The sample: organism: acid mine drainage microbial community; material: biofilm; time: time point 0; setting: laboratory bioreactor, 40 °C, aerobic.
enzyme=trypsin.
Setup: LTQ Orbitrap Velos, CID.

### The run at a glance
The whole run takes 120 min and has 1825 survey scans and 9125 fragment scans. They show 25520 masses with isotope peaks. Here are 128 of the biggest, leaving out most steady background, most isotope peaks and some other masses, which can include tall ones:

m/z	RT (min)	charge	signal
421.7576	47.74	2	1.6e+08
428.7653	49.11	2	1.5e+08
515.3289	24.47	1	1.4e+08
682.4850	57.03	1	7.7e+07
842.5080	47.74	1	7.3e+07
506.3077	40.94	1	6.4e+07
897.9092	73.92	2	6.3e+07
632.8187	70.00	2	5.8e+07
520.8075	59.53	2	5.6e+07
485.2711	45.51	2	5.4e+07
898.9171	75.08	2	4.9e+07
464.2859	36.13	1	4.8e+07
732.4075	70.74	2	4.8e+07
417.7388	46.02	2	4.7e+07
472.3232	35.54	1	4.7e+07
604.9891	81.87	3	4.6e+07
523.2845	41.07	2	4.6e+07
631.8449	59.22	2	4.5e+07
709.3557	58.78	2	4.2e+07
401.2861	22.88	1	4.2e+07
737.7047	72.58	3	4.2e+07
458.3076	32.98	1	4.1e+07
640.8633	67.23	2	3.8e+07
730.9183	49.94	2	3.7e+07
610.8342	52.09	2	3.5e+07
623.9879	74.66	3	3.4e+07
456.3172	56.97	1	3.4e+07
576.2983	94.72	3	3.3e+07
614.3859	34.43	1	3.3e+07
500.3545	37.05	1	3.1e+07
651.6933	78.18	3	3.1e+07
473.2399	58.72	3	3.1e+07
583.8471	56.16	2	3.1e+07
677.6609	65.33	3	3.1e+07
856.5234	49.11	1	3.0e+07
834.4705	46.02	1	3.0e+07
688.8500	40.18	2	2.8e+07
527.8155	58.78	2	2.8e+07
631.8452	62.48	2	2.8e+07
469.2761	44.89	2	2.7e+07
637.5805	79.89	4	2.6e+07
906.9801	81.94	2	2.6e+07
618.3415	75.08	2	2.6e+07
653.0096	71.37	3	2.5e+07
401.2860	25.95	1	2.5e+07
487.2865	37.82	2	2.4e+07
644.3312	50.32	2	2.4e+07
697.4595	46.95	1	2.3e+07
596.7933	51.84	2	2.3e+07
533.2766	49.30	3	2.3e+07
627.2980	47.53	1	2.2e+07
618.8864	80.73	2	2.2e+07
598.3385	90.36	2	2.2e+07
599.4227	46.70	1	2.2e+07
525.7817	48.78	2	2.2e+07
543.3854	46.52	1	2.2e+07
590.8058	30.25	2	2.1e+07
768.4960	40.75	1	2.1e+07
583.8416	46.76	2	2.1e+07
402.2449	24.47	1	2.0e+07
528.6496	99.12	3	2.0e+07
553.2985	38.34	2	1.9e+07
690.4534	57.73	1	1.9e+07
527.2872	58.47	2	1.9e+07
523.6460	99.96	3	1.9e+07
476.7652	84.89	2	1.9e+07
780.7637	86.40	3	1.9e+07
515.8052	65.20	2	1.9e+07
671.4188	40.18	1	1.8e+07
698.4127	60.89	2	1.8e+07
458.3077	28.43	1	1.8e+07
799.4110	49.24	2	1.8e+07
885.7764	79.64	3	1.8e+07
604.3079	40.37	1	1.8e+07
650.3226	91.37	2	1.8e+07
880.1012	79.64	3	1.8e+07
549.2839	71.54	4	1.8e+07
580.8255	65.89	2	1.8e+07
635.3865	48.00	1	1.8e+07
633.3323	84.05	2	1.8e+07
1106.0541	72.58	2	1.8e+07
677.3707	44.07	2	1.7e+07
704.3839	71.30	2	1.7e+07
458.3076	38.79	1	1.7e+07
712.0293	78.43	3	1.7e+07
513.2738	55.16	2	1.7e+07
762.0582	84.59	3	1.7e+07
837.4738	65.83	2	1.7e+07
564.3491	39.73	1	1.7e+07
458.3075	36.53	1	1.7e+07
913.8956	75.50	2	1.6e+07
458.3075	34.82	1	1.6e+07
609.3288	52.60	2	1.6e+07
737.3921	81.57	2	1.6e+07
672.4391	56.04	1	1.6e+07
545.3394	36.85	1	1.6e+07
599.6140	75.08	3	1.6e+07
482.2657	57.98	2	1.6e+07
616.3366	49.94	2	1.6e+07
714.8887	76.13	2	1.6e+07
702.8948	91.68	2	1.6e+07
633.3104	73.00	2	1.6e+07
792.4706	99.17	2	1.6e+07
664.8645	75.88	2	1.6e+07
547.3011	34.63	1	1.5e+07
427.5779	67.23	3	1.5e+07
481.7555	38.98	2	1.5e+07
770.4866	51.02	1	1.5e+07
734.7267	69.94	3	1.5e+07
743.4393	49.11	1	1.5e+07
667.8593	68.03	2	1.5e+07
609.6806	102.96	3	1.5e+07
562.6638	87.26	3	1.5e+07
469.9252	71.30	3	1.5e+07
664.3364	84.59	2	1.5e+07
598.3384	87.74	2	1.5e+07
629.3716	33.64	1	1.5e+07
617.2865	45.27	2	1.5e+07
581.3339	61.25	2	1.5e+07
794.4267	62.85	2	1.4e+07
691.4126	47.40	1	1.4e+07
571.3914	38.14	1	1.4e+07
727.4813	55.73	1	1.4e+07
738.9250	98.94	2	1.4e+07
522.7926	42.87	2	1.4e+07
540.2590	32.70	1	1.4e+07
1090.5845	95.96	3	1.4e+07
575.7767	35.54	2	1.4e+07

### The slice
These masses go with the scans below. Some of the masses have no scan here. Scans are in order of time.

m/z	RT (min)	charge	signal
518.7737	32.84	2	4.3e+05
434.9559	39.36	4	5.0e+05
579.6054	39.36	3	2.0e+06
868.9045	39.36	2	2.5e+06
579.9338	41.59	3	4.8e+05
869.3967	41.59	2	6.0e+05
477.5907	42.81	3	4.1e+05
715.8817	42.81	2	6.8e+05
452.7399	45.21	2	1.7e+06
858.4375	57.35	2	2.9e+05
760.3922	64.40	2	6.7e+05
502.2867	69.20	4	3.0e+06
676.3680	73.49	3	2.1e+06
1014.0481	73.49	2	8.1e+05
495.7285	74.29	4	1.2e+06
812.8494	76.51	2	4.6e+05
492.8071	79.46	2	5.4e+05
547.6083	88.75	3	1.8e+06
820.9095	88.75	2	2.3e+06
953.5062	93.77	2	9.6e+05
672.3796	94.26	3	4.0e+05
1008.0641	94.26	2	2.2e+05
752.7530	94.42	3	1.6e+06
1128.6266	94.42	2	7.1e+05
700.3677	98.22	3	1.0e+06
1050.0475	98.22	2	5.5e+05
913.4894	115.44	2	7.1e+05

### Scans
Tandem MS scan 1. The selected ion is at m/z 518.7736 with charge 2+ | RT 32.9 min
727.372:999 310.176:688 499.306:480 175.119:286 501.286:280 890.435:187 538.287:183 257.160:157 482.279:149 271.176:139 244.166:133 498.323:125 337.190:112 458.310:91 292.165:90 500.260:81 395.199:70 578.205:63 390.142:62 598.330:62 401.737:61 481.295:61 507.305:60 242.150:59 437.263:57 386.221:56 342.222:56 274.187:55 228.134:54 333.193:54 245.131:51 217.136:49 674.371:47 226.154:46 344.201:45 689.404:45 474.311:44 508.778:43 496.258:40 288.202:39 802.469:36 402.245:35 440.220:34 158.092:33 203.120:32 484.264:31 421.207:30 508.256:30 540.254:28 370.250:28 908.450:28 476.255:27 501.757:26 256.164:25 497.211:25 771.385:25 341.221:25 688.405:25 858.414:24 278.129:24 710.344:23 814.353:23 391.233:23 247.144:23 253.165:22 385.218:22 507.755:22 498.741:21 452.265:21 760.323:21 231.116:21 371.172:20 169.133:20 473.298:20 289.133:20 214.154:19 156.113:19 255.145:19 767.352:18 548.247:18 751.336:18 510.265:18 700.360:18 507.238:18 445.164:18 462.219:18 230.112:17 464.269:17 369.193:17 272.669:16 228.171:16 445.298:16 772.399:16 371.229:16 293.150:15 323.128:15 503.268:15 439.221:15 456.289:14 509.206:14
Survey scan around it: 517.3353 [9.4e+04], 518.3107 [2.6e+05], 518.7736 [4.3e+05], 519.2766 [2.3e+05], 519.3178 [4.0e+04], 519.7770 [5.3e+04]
ID: LRNDVEYK
Posterior probability: 95%
Peaks accounted for: 310.176: y(2); 439.221: y(3); 538.287: y(4); 767.352: y(6); 598.330: b(5); 727.372: b(6); 890.435: b(7); 292.165: y(2)-H2O; 293.150: y(2)-NH3; 421.207: y(3)-H2O; 253.165: b(2)-NH3; 710.344: b(6)-NH3; 510.265: prec-NH3^2

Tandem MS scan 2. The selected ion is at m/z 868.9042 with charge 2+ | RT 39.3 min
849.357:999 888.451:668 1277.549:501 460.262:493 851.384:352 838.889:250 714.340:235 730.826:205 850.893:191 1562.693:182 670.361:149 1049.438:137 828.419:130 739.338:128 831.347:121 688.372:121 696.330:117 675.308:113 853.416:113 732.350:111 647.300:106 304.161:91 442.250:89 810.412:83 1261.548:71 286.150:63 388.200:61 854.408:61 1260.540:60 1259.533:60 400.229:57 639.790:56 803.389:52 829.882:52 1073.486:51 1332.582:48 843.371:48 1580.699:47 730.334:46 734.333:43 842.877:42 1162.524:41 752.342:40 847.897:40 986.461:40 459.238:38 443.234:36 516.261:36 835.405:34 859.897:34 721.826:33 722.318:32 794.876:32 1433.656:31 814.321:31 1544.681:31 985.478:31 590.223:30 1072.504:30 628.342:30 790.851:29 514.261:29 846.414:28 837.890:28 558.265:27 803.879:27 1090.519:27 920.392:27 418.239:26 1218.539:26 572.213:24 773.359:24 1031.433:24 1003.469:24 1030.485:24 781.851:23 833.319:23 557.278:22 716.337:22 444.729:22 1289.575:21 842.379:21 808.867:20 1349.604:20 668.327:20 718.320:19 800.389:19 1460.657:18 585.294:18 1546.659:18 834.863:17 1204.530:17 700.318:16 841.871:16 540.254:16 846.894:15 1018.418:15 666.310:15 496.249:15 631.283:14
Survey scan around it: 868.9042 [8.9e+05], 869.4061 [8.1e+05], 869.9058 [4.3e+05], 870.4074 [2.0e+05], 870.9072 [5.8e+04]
ID: MKQAGMSDAEIDRER
Posterior probability: 99%
Peaks accounted for: 304.161: y(2); 460.262: y(3); 688.372: y(5); 888.451: y(7); 444.729: y(7)^2; 1090.519: y(9); 639.790: y(11)^2; 1349.604: y(12); 675.308: y(12)^2; 739.338: y(13)^2; 803.389: y(14)^2; 388.200: b(3); 459.238: b(4); 516.261: b(5); 647.300: b(6); 734.333: b(7); 849.357: b(8); 920.392: b(9); 1049.438: b(10); 1162.524: b(11); 1277.549: b(12); 1433.656: b(13); 1562.693: b(14); 781.851: b(14)^2; 286.150: y(2)-H2O; 442.250: y(3)-H2O; 443.234: y(3)-NH3; 557.278: y(4)-H2O; 558.265: y(4)-NH3; 670.361: y(5)-H2O; 800.389: y(6)-NH3; 986.461: y(8)-NH3; 1072.504: y(9)-H2O; 1073.486: y(9)-NH3; 1204.530: y(10)-NH3; 1261.548: y(11)-NH3; 631.283: y(11)-NH3^2; 1332.582: y(12)-NH3; 666.310: y(12)-H2O^2; 730.334: y(13)-H2O^2; 730.826: y(13)-NH3^2; 794.876: y(14)-NH3^2; 831.347: b(8)-H2O; 1031.433: b(10)-H2O; 1259.533: b(12)-H2O; 1544.681: b(14)-H2O; 859.897: prec-H2O^2; 514.261: internal EIDR; 1260.540: b(12)-H2O iso1

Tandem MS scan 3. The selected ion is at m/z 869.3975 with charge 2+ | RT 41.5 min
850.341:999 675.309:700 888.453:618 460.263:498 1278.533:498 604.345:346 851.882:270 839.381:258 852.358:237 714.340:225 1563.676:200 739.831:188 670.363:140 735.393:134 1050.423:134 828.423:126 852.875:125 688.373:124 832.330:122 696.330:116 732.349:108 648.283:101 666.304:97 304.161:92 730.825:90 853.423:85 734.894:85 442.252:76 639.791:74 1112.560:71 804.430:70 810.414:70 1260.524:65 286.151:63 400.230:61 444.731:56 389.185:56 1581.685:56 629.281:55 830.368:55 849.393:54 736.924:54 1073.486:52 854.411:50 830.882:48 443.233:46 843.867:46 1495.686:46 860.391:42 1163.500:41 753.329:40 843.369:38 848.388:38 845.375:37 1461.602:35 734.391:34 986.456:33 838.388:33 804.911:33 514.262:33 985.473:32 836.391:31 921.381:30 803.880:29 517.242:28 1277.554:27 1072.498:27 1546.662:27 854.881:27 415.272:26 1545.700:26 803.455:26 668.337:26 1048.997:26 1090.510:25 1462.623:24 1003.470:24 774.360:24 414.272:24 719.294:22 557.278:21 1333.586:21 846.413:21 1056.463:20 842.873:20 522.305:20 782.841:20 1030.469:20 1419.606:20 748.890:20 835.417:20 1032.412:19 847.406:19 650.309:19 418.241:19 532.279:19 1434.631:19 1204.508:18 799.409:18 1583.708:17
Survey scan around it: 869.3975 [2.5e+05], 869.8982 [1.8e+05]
Relative to scan 2, this peptide measures about 0.99 Da heavier. Recurring here: that scan's y(2), y(3), y(5), y(7), y(7)^2, y(9), y(11)^2 and y(12)^2. Shifted by that mass: scan 2's b(3) to 389.185, b(5) to 517.242, b(6) to 648.283, b(8) to 850.341, b(9) to 921.381.
ID: MKQ(+0.98)AGMSDAEIDRER
Posterior probability: 99%
Peaks accounted for: 304.161: y(2); 460.263: y(3); 688.373: y(5); 888.453: y(7); 444.731: y(7)^2; 1003.470: y(8); 1090.510: y(9); 639.791: y(11)^2; 675.309: y(12)^2; 739.831: y(13)^2; 803.880: y(14)^2; 389.185: b(3); 517.242: b(5); 648.283: b(6); 850.341: b(8); 921.381: b(9); 1050.423: b(10); 1163.500: b(11); 1278.533: b(12); 1434.631: b(13); 1563.676: b(14); 286.151: y(2)-H2O; 442.252: y(3)-H2O; 443.233: y(3)-NH3; 557.278: y(4)-H2O; 670.363: y(5)-H2O; 799.409: y(6)-H2O; 985.473: y(8)-H2O; 986.456: y(8)-NH3; 1072.498: y(9)-H2O; 1073.486: y(9)-NH3; 666.304: y(12)-H2O^2; 730.825: y(13)-H2O^2; 832.330: b(8)-H2O; 1032.412: b(10)-H2O; 1260.524: b(12)-H2O; 1546.662: b(14)-NH3; 860.391: prec-H2O^2; 514.262: internal EIDR

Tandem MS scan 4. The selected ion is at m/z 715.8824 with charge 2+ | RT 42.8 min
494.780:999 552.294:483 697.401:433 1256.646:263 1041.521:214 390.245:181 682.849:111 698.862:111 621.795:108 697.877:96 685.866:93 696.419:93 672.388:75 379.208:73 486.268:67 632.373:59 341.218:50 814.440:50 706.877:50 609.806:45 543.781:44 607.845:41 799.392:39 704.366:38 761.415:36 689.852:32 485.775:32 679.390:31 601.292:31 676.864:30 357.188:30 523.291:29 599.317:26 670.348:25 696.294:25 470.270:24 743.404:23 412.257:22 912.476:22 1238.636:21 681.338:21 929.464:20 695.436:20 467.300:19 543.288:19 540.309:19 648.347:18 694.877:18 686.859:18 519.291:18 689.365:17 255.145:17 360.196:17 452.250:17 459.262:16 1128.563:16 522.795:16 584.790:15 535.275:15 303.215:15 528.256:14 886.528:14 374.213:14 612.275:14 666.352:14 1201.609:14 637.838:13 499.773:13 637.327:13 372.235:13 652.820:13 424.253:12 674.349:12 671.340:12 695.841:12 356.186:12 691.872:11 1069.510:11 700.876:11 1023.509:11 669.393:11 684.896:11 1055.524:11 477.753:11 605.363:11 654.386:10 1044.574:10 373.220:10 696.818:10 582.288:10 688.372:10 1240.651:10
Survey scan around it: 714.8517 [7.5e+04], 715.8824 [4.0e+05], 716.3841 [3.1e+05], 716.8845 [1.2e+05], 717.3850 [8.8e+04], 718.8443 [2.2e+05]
ID: VLDDAREIESKR
Posterior probability: 99%
Peaks accounted for: 303.215: y(2); 390.245: y(3); 519.291: y(4); 632.373: y(5); 761.415: y(6); 459.262: y(7)^2; 494.780: y(8)^2; 552.294: y(9)^2; 609.806: y(10)^2; 666.352: y(11)^2; 670.348: b(6); 799.392: b(7); 912.476: b(8); 1041.521: b(9); 1128.563: b(10); 1256.646: b(11); 372.235: y(3)-H2O; 373.220: y(3)-NH3; 743.404: y(6)-H2O; 485.775: y(8)-H2O^2; 486.268: y(8)-NH3^2; 543.288: y(9)-H2O^2; 543.781: y(9)-NH3^2; 601.292: y(10)-NH3^2; 1023.509: b(9)-H2O; 1238.636: b(11)-H2O; 706.877: prec-H2O^2; 357.188: internal ARE; 470.270: internal AREI

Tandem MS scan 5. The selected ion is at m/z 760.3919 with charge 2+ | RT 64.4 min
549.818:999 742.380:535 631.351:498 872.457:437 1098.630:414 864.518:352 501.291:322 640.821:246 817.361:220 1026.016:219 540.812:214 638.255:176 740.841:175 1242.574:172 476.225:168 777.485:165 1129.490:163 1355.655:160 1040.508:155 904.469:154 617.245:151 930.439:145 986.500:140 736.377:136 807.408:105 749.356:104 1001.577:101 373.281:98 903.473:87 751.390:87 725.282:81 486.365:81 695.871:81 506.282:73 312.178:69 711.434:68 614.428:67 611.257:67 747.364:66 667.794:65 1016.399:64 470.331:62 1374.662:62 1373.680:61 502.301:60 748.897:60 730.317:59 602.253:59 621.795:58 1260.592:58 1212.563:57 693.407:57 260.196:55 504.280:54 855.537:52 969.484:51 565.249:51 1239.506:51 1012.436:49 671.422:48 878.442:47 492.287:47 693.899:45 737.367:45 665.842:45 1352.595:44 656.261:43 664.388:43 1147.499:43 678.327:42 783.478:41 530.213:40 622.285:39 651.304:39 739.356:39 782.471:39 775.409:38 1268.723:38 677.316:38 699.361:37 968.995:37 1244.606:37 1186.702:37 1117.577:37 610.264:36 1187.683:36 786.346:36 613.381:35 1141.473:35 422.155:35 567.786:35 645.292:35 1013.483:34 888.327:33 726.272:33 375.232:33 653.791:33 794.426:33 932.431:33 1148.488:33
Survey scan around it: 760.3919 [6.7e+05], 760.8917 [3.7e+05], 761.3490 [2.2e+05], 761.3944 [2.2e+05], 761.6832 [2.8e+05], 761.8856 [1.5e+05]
ID: EEYPHSYQILLK
Posterior probability: 99%
Peaks accounted for: 260.196: y(2); 373.281: y(3); 486.365: y(4); 614.428: y(5); 777.485: y(6); 864.518: y(7); 1001.577: y(8); 501.291: y(8)^2; 1098.630: y(9); 549.818: y(9)^2; 631.351: y(10)^2; 695.871: y(11)^2; 422.155: b(3); 656.261: b(5); 1147.499: b(9); 1260.592: b(10); 1373.680: b(11); 492.287: y(8)-H2O^2; 540.812: y(9)-H2O^2; 638.255: b(5)-H2O; 725.282: b(6)-H2O; 1129.490: b(9)-H2O; 565.249: b(9)-H2O^2; 1242.574: b(10)-H2O; 621.795: b(10)-H2O^2; 622.285: b(10)-NH3^2; 1355.655: b(11)-H2O; 751.390: prec-H2O^2

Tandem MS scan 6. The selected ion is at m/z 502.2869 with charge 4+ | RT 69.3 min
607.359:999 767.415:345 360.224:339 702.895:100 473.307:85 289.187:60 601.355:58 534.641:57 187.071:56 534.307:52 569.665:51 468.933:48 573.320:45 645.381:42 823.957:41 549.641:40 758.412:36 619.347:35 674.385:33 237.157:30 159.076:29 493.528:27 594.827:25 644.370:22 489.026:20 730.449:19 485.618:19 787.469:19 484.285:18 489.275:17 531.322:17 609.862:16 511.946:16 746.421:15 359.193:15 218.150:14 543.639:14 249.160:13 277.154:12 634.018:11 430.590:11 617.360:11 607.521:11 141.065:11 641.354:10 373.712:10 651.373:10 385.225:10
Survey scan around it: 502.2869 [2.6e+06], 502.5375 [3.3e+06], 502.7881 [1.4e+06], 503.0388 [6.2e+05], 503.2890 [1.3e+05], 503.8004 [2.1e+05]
ID: no reliable match

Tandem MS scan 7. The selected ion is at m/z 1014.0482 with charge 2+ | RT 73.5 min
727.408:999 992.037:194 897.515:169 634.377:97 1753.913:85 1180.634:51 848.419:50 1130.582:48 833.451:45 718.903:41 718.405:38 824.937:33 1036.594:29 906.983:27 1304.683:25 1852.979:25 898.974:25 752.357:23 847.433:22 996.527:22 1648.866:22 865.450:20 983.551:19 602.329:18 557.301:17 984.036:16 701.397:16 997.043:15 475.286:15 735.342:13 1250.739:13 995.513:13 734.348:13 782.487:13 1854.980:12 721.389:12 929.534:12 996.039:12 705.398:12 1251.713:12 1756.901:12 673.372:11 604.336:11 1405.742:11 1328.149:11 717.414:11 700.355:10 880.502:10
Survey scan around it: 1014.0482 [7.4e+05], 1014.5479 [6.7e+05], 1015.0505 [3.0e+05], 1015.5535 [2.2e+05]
ID: TLFPDGETLRPVVAQEVR
Posterior probability: 99%
Peaks accounted for: 602.329: y(5); 701.397: y(6); 897.515: y(8); 634.377: y(11)^2; 727.408: y(13)^2; 833.451: y(15)^2; 906.983: y(16)^2; 1130.582: b(10); 1753.913: b(16); 1852.979: b(17); 1036.594: y(9)-NH3; 718.405: y(13)-H2O^2; 718.903: y(13)-NH3^2; 1648.866: y(15)-NH3; 824.937: y(15)-NH3^2

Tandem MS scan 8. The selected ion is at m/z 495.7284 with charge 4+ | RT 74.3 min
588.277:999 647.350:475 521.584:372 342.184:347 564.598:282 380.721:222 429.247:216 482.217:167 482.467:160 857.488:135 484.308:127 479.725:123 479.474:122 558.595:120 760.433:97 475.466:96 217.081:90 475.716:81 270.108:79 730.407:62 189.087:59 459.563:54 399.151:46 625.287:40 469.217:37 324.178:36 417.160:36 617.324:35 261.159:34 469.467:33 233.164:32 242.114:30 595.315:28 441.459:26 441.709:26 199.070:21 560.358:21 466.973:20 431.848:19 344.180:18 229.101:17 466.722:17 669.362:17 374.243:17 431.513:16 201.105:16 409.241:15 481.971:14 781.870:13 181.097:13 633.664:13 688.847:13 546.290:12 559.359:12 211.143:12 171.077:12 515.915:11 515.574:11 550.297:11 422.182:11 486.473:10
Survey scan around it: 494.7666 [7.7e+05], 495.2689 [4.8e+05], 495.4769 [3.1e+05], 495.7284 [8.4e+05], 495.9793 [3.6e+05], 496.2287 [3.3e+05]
ID: unknown

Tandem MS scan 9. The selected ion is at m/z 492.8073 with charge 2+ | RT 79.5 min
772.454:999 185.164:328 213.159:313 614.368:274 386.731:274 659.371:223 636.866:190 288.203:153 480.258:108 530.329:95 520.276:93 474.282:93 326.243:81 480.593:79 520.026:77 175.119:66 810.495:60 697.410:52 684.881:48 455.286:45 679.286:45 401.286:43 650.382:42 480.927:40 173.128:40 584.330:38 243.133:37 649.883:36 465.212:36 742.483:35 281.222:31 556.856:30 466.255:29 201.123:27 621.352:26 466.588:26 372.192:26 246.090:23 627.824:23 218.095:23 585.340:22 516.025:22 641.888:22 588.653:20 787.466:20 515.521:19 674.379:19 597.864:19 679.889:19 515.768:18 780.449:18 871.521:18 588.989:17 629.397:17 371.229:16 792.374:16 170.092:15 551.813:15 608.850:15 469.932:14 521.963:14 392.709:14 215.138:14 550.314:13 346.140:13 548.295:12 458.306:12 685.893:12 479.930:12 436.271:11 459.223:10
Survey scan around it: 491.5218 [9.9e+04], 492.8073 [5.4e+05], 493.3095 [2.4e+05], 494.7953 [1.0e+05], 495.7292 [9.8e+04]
ID: LVIEEILR
Posterior probability: 99%
Peaks accounted for: 175.119: y(1); 288.203: y(2); 401.286: y(3); 530.329: y(4); 659.371: y(5); 772.454: y(6); 386.731: y(6)^2; 871.521: y(7); 213.159: b(2); 326.243: b(3); 455.286: b(4); 584.330: b(5); 697.410: b(6); 810.495: b(7); 185.164: a(2); 215.138: internal IE-CO; 243.133: internal IE

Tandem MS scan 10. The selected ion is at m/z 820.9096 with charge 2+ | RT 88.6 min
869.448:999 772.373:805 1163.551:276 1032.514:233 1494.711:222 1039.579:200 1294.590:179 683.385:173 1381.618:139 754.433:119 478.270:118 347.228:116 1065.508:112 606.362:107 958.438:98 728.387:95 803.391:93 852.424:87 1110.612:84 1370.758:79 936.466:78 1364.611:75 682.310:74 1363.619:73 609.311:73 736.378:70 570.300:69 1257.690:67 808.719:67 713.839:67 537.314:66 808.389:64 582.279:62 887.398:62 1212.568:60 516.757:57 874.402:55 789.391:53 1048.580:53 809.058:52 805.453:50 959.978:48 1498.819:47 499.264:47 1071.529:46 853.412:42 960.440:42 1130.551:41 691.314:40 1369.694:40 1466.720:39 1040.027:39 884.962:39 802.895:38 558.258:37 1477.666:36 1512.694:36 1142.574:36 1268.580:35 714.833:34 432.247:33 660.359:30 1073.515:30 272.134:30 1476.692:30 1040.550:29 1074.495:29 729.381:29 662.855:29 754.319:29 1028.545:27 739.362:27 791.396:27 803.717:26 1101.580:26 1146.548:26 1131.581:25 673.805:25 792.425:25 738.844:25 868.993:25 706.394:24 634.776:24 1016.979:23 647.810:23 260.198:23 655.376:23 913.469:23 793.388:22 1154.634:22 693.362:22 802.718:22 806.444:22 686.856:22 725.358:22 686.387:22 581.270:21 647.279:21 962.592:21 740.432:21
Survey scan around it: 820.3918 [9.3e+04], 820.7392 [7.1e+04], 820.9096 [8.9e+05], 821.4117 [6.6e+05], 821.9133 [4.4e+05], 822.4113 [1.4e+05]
ID: RDLNALADYMMSLK
Posterior probability: 99%
Peaks accounted for: 260.198: y(2); 347.228: y(3); 478.270: y(4); 609.311: y(5); 772.373: y(6); 887.398: y(7); 958.438: y(8); 1071.529: y(9); 1142.574: y(10); 1369.694: y(12); 272.134: b(2); 499.264: b(4); 570.300: b(5); 683.385: b(6); 754.433: b(7); 869.448: b(8); 1032.514: b(9); 516.757: b(9)^2; 1163.551: b(10); 582.279: b(10)^2; 1294.590: b(11); 647.810: b(11)^2; 1381.618: b(12); 691.314: b(12)^2; 1494.711: b(13); 1466.720: y(13)-H2O; 852.424: b(8)-NH3; 1363.619: b(12)-H2O; 1364.611: b(12)-NH3; 682.310: b(12)-H2O^2; 1476.692: b(13)-H2O; 1477.666: b(13)-NH3; 738.844: b(13)-H2O^2

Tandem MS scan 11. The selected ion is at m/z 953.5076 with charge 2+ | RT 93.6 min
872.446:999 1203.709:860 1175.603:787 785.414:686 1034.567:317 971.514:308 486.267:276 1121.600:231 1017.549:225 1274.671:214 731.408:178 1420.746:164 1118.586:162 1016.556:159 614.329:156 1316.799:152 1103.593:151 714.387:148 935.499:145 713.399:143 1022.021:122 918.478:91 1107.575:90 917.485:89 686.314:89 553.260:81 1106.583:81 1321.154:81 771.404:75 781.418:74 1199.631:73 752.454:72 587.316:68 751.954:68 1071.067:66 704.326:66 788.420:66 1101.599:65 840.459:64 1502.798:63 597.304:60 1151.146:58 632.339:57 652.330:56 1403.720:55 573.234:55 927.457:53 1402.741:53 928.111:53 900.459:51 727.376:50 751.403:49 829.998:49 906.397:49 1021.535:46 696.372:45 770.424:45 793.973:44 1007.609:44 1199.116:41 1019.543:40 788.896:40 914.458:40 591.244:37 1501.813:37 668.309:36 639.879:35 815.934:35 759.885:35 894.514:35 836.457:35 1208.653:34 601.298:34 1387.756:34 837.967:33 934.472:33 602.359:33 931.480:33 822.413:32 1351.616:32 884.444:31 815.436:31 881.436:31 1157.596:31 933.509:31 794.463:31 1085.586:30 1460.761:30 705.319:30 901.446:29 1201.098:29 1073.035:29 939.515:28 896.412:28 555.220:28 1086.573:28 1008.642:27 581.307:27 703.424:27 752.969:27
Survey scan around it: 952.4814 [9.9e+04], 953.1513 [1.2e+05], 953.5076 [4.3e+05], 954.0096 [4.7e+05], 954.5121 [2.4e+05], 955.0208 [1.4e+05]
ID: SFGINLVGFVSPTTPVDR
Posterior probability: 99%
Peaks accounted for: 486.267: y(4); 587.316: y(5); 785.414: y(7); 872.446: y(8); 971.514: y(9); 1118.586: y(10); 1175.603: y(11); 1274.671: y(12); 1387.756: y(13); 751.403: y(14)^2; 836.457: y(16)^2; 632.339: b(6); 731.408: b(7); 935.499: b(9); 1034.567: b(10); 1121.600: b(11); 1420.746: b(14); 1157.596: y(11)-H2O; 614.329: b(6)-H2O; 713.399: b(7)-H2O; 714.387: b(7)-NH3; 770.424: b(8)-H2O; 771.404: b(8)-NH3; 917.485: b(9)-H2O; 918.478: b(9)-NH3; 1016.556: b(10)-H2O; 1017.549: b(10)-NH3; 1103.593: b(11)-H2O; 1402.741: b(14)-H2O; 1403.720: b(14)-NH3

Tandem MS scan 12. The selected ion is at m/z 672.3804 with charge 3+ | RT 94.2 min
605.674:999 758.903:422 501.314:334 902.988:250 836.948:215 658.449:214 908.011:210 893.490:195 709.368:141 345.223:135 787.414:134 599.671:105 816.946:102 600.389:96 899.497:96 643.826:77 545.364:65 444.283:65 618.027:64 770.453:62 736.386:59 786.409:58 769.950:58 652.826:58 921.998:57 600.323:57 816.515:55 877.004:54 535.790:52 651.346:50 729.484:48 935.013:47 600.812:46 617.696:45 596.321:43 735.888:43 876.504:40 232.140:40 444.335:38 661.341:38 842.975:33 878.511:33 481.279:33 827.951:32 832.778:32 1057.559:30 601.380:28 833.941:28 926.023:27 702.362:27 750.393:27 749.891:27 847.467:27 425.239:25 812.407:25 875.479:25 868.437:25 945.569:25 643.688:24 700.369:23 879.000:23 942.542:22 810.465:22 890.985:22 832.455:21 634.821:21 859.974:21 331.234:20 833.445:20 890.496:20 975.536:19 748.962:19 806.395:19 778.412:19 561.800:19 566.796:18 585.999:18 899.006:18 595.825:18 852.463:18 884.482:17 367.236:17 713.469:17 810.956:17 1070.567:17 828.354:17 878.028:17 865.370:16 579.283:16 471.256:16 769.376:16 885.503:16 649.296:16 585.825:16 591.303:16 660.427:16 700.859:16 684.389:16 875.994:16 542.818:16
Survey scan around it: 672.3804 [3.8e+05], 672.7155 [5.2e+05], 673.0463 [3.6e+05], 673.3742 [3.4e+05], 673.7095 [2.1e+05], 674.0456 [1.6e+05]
ID: SLPTVSKEEVESAITLLAK
Posterior probability: 99%
Peaks accounted for: 331.234: y(3); 545.364: y(5); 658.449: y(6); 729.484: y(7); 816.515: y(8); 945.569: y(9); 908.011: y(17)^2; 605.674: y(17)^3; 1070.567: b(10); 535.790: b(10)^2; 643.826: b(12)^2; 735.888: b(14)^2; 786.409: b(15)^2; 899.497: b(17)^2; 935.013: b(18)^2; 899.006: y(17)-H2O^2; 591.303: b(11)-H2O^2; 634.821: b(12)-H2O^2; 833.941: b(16)-H2O^2; 890.496: b(17)-H2O^2; 890.985: b(17)-NH3^2; 926.023: b(18)-H2O^2; 736.386: b(14)^2 iso1

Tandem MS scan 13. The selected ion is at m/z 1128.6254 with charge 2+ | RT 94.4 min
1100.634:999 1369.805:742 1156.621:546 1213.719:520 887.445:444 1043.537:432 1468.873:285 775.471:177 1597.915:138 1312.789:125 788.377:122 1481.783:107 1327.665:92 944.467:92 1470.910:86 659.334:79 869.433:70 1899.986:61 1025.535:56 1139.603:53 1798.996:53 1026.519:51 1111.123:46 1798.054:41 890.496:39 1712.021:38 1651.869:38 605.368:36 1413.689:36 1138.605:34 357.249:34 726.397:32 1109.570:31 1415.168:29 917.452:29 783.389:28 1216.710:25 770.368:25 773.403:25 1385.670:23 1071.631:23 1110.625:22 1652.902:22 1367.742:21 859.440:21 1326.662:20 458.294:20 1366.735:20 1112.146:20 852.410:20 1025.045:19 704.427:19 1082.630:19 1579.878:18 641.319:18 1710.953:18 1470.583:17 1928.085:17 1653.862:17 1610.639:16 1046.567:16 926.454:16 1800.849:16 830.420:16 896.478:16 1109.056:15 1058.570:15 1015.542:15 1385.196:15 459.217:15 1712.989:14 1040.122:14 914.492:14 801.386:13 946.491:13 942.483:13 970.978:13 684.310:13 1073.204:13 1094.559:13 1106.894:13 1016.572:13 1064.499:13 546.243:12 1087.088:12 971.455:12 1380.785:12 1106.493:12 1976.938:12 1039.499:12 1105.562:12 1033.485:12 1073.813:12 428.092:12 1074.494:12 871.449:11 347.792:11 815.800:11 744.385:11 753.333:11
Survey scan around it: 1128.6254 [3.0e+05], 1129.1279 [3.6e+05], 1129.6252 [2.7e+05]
ID: NKSESLEVGVIPIDAVFTPLK
Posterior probability: 99%
Peaks accounted for: 357.249: y(3); 458.294: y(4); 605.368: y(5); 704.427: y(6); 775.471: y(7); 890.496: y(8); 1100.634: y(10); 1213.719: y(11); 1312.789: y(12); 1369.805: y(13); 1468.873: y(14); 1597.915: y(15); 1798.054: y(17); 459.217: b(4); 546.243: b(5); 659.334: b(6); 788.377: b(7); 887.445: b(8); 944.467: b(9); 1043.537: b(10); 1156.621: b(11); 1481.783: b(14); 1651.869: b(16); 1899.986: b(18); 1082.630: y(10)-H2O; 641.319: b(6)-H2O; 770.368: b(7)-H2O; 869.433: b(8)-H2O; 926.454: b(9)-H2O; 1025.535: b(10)-H2O; 1026.519: b(10)-NH3; 1138.605: b(11)-H2O; 1139.603: b(11)-NH3; 1046.567: b(20)-H2O^2; 1015.542: a(10)

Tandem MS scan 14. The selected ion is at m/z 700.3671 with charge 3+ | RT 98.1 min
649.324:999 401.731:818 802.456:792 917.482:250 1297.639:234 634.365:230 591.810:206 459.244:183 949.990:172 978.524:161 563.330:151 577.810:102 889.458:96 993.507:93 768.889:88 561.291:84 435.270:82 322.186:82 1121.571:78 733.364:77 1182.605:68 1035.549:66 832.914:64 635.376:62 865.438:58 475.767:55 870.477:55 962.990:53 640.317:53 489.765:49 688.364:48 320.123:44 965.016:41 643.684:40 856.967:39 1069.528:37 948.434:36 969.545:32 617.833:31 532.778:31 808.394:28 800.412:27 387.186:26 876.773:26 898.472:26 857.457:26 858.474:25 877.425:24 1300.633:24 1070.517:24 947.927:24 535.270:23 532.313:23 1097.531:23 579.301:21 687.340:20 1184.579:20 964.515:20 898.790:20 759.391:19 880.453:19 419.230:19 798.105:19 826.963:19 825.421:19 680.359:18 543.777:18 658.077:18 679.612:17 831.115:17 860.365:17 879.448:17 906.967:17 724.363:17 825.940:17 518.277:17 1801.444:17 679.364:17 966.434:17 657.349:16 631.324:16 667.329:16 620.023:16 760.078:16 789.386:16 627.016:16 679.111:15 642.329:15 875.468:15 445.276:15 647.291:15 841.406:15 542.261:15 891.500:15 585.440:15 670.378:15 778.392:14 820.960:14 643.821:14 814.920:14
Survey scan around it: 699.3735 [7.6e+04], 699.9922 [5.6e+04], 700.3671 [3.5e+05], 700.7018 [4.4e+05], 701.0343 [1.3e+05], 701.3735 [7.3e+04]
ID: ISGEIDHILGFDPAAQIFR
Posterior probability: 99%
Peaks accounted for: 322.186: y(2); 435.270: y(3); 563.330: y(4); 634.365: y(5); 802.456: y(7); 401.731: y(7)^2; 917.482: y(8); 459.244: y(8)^2; 532.778: y(9)^2; 1121.571: y(10); 561.291: y(10)^2; 617.833: y(11)^2; 800.412: y(14)^2; 949.990: y(17)^2; 993.507: y(18)^2; 387.186: b(4); 865.438: b(8); 978.524: b(9); 489.765: b(9)^2; 1035.549: b(10); 518.277: b(10)^2; 1182.605: b(11); 591.810: b(11)^2; 1297.639: b(12); 649.324: b(12)^2; 733.364: b(14)^2; 768.889: b(15)^2; 832.914: b(16)^2; 889.458: b(17)^2; 962.990: b(18)^2; 640.317: b(12)-H2O^2; 724.363: b(14)-H2O^2; 880.453: b(17)-H2O^2; 320.123: internal GFD

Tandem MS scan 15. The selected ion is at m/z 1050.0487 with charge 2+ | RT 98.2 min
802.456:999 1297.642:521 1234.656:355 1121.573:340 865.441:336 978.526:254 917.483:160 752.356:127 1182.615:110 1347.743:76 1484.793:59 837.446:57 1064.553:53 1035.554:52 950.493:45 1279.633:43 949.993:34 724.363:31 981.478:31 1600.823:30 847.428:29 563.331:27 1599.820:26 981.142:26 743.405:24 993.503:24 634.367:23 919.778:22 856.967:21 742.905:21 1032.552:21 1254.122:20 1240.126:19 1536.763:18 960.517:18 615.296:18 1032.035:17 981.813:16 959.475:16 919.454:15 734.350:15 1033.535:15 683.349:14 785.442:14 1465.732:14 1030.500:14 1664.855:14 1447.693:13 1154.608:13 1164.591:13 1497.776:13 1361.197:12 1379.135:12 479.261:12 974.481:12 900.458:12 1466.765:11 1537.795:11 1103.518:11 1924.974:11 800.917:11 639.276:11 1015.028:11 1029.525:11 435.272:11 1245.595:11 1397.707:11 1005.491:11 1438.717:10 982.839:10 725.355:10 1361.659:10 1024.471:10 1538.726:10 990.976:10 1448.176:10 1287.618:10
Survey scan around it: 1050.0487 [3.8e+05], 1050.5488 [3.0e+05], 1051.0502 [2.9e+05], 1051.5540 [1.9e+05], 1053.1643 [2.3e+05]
Same neutral mass as scan 14, in a different charge state and at about the same time. Shared peaks include that scan's y(3), y(4), y(5), y(7), y(8), y(10), y(17)^2 and y(18)^2.
ID: ISGEIDHILGFDPAAQIFR
Posterior probability: 99%
Peaks accounted for: 435.272: y(3); 563.331: y(4); 634.367: y(5); 802.456: y(7); 917.483: y(8); 1064.553: y(9); 1121.573: y(10); 1234.656: y(11); 1347.743: y(12); 1484.793: y(13); 742.905: y(13)^2; 1599.820: y(14); 856.967: y(15)^2; 949.993: y(17)^2; 993.503: y(18)^2; 615.296: b(6); 752.356: b(7); 865.441: b(8); 978.526: b(9); 1035.554: b(10); 1182.615: b(11); 1297.642: b(12); 1465.732: b(14); 1536.763: b(15); 1924.974: b(18); 900.458: y(8)-NH3; 734.350: b(7)-H2O; 847.428: b(8)-H2O; 960.517: b(9)-H2O; 1279.633: b(12)-H2O; 724.363: b(14)-H2O^2; 837.446: a(8); 479.261: internal IDHI; 743.405: y(13)^2 iso1; 950.493: y(17)^2 iso1; 1600.823: y(14) iso1

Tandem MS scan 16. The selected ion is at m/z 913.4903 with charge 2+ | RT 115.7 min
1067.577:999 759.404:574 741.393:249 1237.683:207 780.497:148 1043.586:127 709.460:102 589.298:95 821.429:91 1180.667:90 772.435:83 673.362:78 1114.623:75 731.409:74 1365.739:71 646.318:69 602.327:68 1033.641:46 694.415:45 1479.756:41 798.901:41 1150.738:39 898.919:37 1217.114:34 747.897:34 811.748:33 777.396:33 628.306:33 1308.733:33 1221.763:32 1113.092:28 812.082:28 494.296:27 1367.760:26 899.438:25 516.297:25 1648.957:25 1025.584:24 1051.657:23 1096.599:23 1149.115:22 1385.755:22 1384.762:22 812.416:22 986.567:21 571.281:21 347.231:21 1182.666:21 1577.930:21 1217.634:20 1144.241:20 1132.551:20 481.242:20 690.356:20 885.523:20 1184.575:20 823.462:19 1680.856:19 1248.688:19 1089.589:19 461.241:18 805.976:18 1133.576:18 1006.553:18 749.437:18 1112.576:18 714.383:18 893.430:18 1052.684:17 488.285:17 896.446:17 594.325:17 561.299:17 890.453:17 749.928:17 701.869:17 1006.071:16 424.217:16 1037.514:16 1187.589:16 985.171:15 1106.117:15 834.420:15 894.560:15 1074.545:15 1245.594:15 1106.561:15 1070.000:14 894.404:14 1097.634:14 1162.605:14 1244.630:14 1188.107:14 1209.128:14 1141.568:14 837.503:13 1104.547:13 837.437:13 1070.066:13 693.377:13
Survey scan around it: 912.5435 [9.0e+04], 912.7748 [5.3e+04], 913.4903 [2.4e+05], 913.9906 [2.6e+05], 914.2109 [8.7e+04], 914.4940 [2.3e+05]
ID: ALFEGAGLPFESLFSLK
Posterior probability: 99%
Peaks accounted for: 347.231: y(3); 494.296: y(4); 694.415: y(6); 823.462: y(7); 1067.577: y(9); 1180.667: y(10); 1237.683: y(11); 1308.733: y(12); 1365.739: y(13); 747.897: y(14)^2; 821.429: y(15)^2; 461.241: b(4); 589.298: b(6); 646.318: b(7); 759.404: b(8); 1132.551: b(11); 1479.756: b(14); 812.416: y(15)-H2O^2; 571.281: b(6)-H2O; 628.306: b(7)-H2O; 741.393: b(8)-H2O; 561.299: a(6); 731.409: a(8)

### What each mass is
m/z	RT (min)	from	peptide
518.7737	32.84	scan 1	LRNDVEYK
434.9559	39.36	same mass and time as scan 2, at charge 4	MKQAGMSDAEIDRER
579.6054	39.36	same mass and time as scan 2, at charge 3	MKQAGMSDAEIDRER
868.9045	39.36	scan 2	MKQAGMSDAEIDRER
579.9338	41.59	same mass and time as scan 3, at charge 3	MKQ(+0.98)AGMSDAEIDRER
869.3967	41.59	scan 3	MKQ(+0.98)AGMSDAEIDRER
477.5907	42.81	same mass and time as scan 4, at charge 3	VLDDAREIESKR
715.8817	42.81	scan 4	VLDDAREIESKR
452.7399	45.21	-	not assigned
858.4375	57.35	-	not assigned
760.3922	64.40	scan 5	EEYPHSYQILLK
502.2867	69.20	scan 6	not assigned
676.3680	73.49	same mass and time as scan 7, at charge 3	TLFPDGETLRPVVAQEVR
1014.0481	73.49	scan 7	TLFPDGETLRPVVAQEVR
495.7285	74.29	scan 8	not assigned
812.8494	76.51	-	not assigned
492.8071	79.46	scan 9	LVIEEILR
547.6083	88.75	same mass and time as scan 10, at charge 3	RDLNALADYMMSLK
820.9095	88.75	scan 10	RDLNALADYMMSLK
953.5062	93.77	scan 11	SFGINLVGFVSPTTPVDR
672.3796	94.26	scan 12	SLPTVSKEEVESAITLLAK
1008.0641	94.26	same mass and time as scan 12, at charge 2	SLPTVSKEEVESAITLLAK
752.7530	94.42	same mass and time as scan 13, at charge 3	NKSESLEVGVIPIDAVFTPLK
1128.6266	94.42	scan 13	NKSESLEVGVIPIDAVFTPLK
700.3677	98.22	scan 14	ISGEIDHILGFDPAAQIFR
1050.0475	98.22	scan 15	ISGEIDHILGFDPAAQIFR
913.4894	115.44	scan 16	ALFEGAGLPFESLFSLK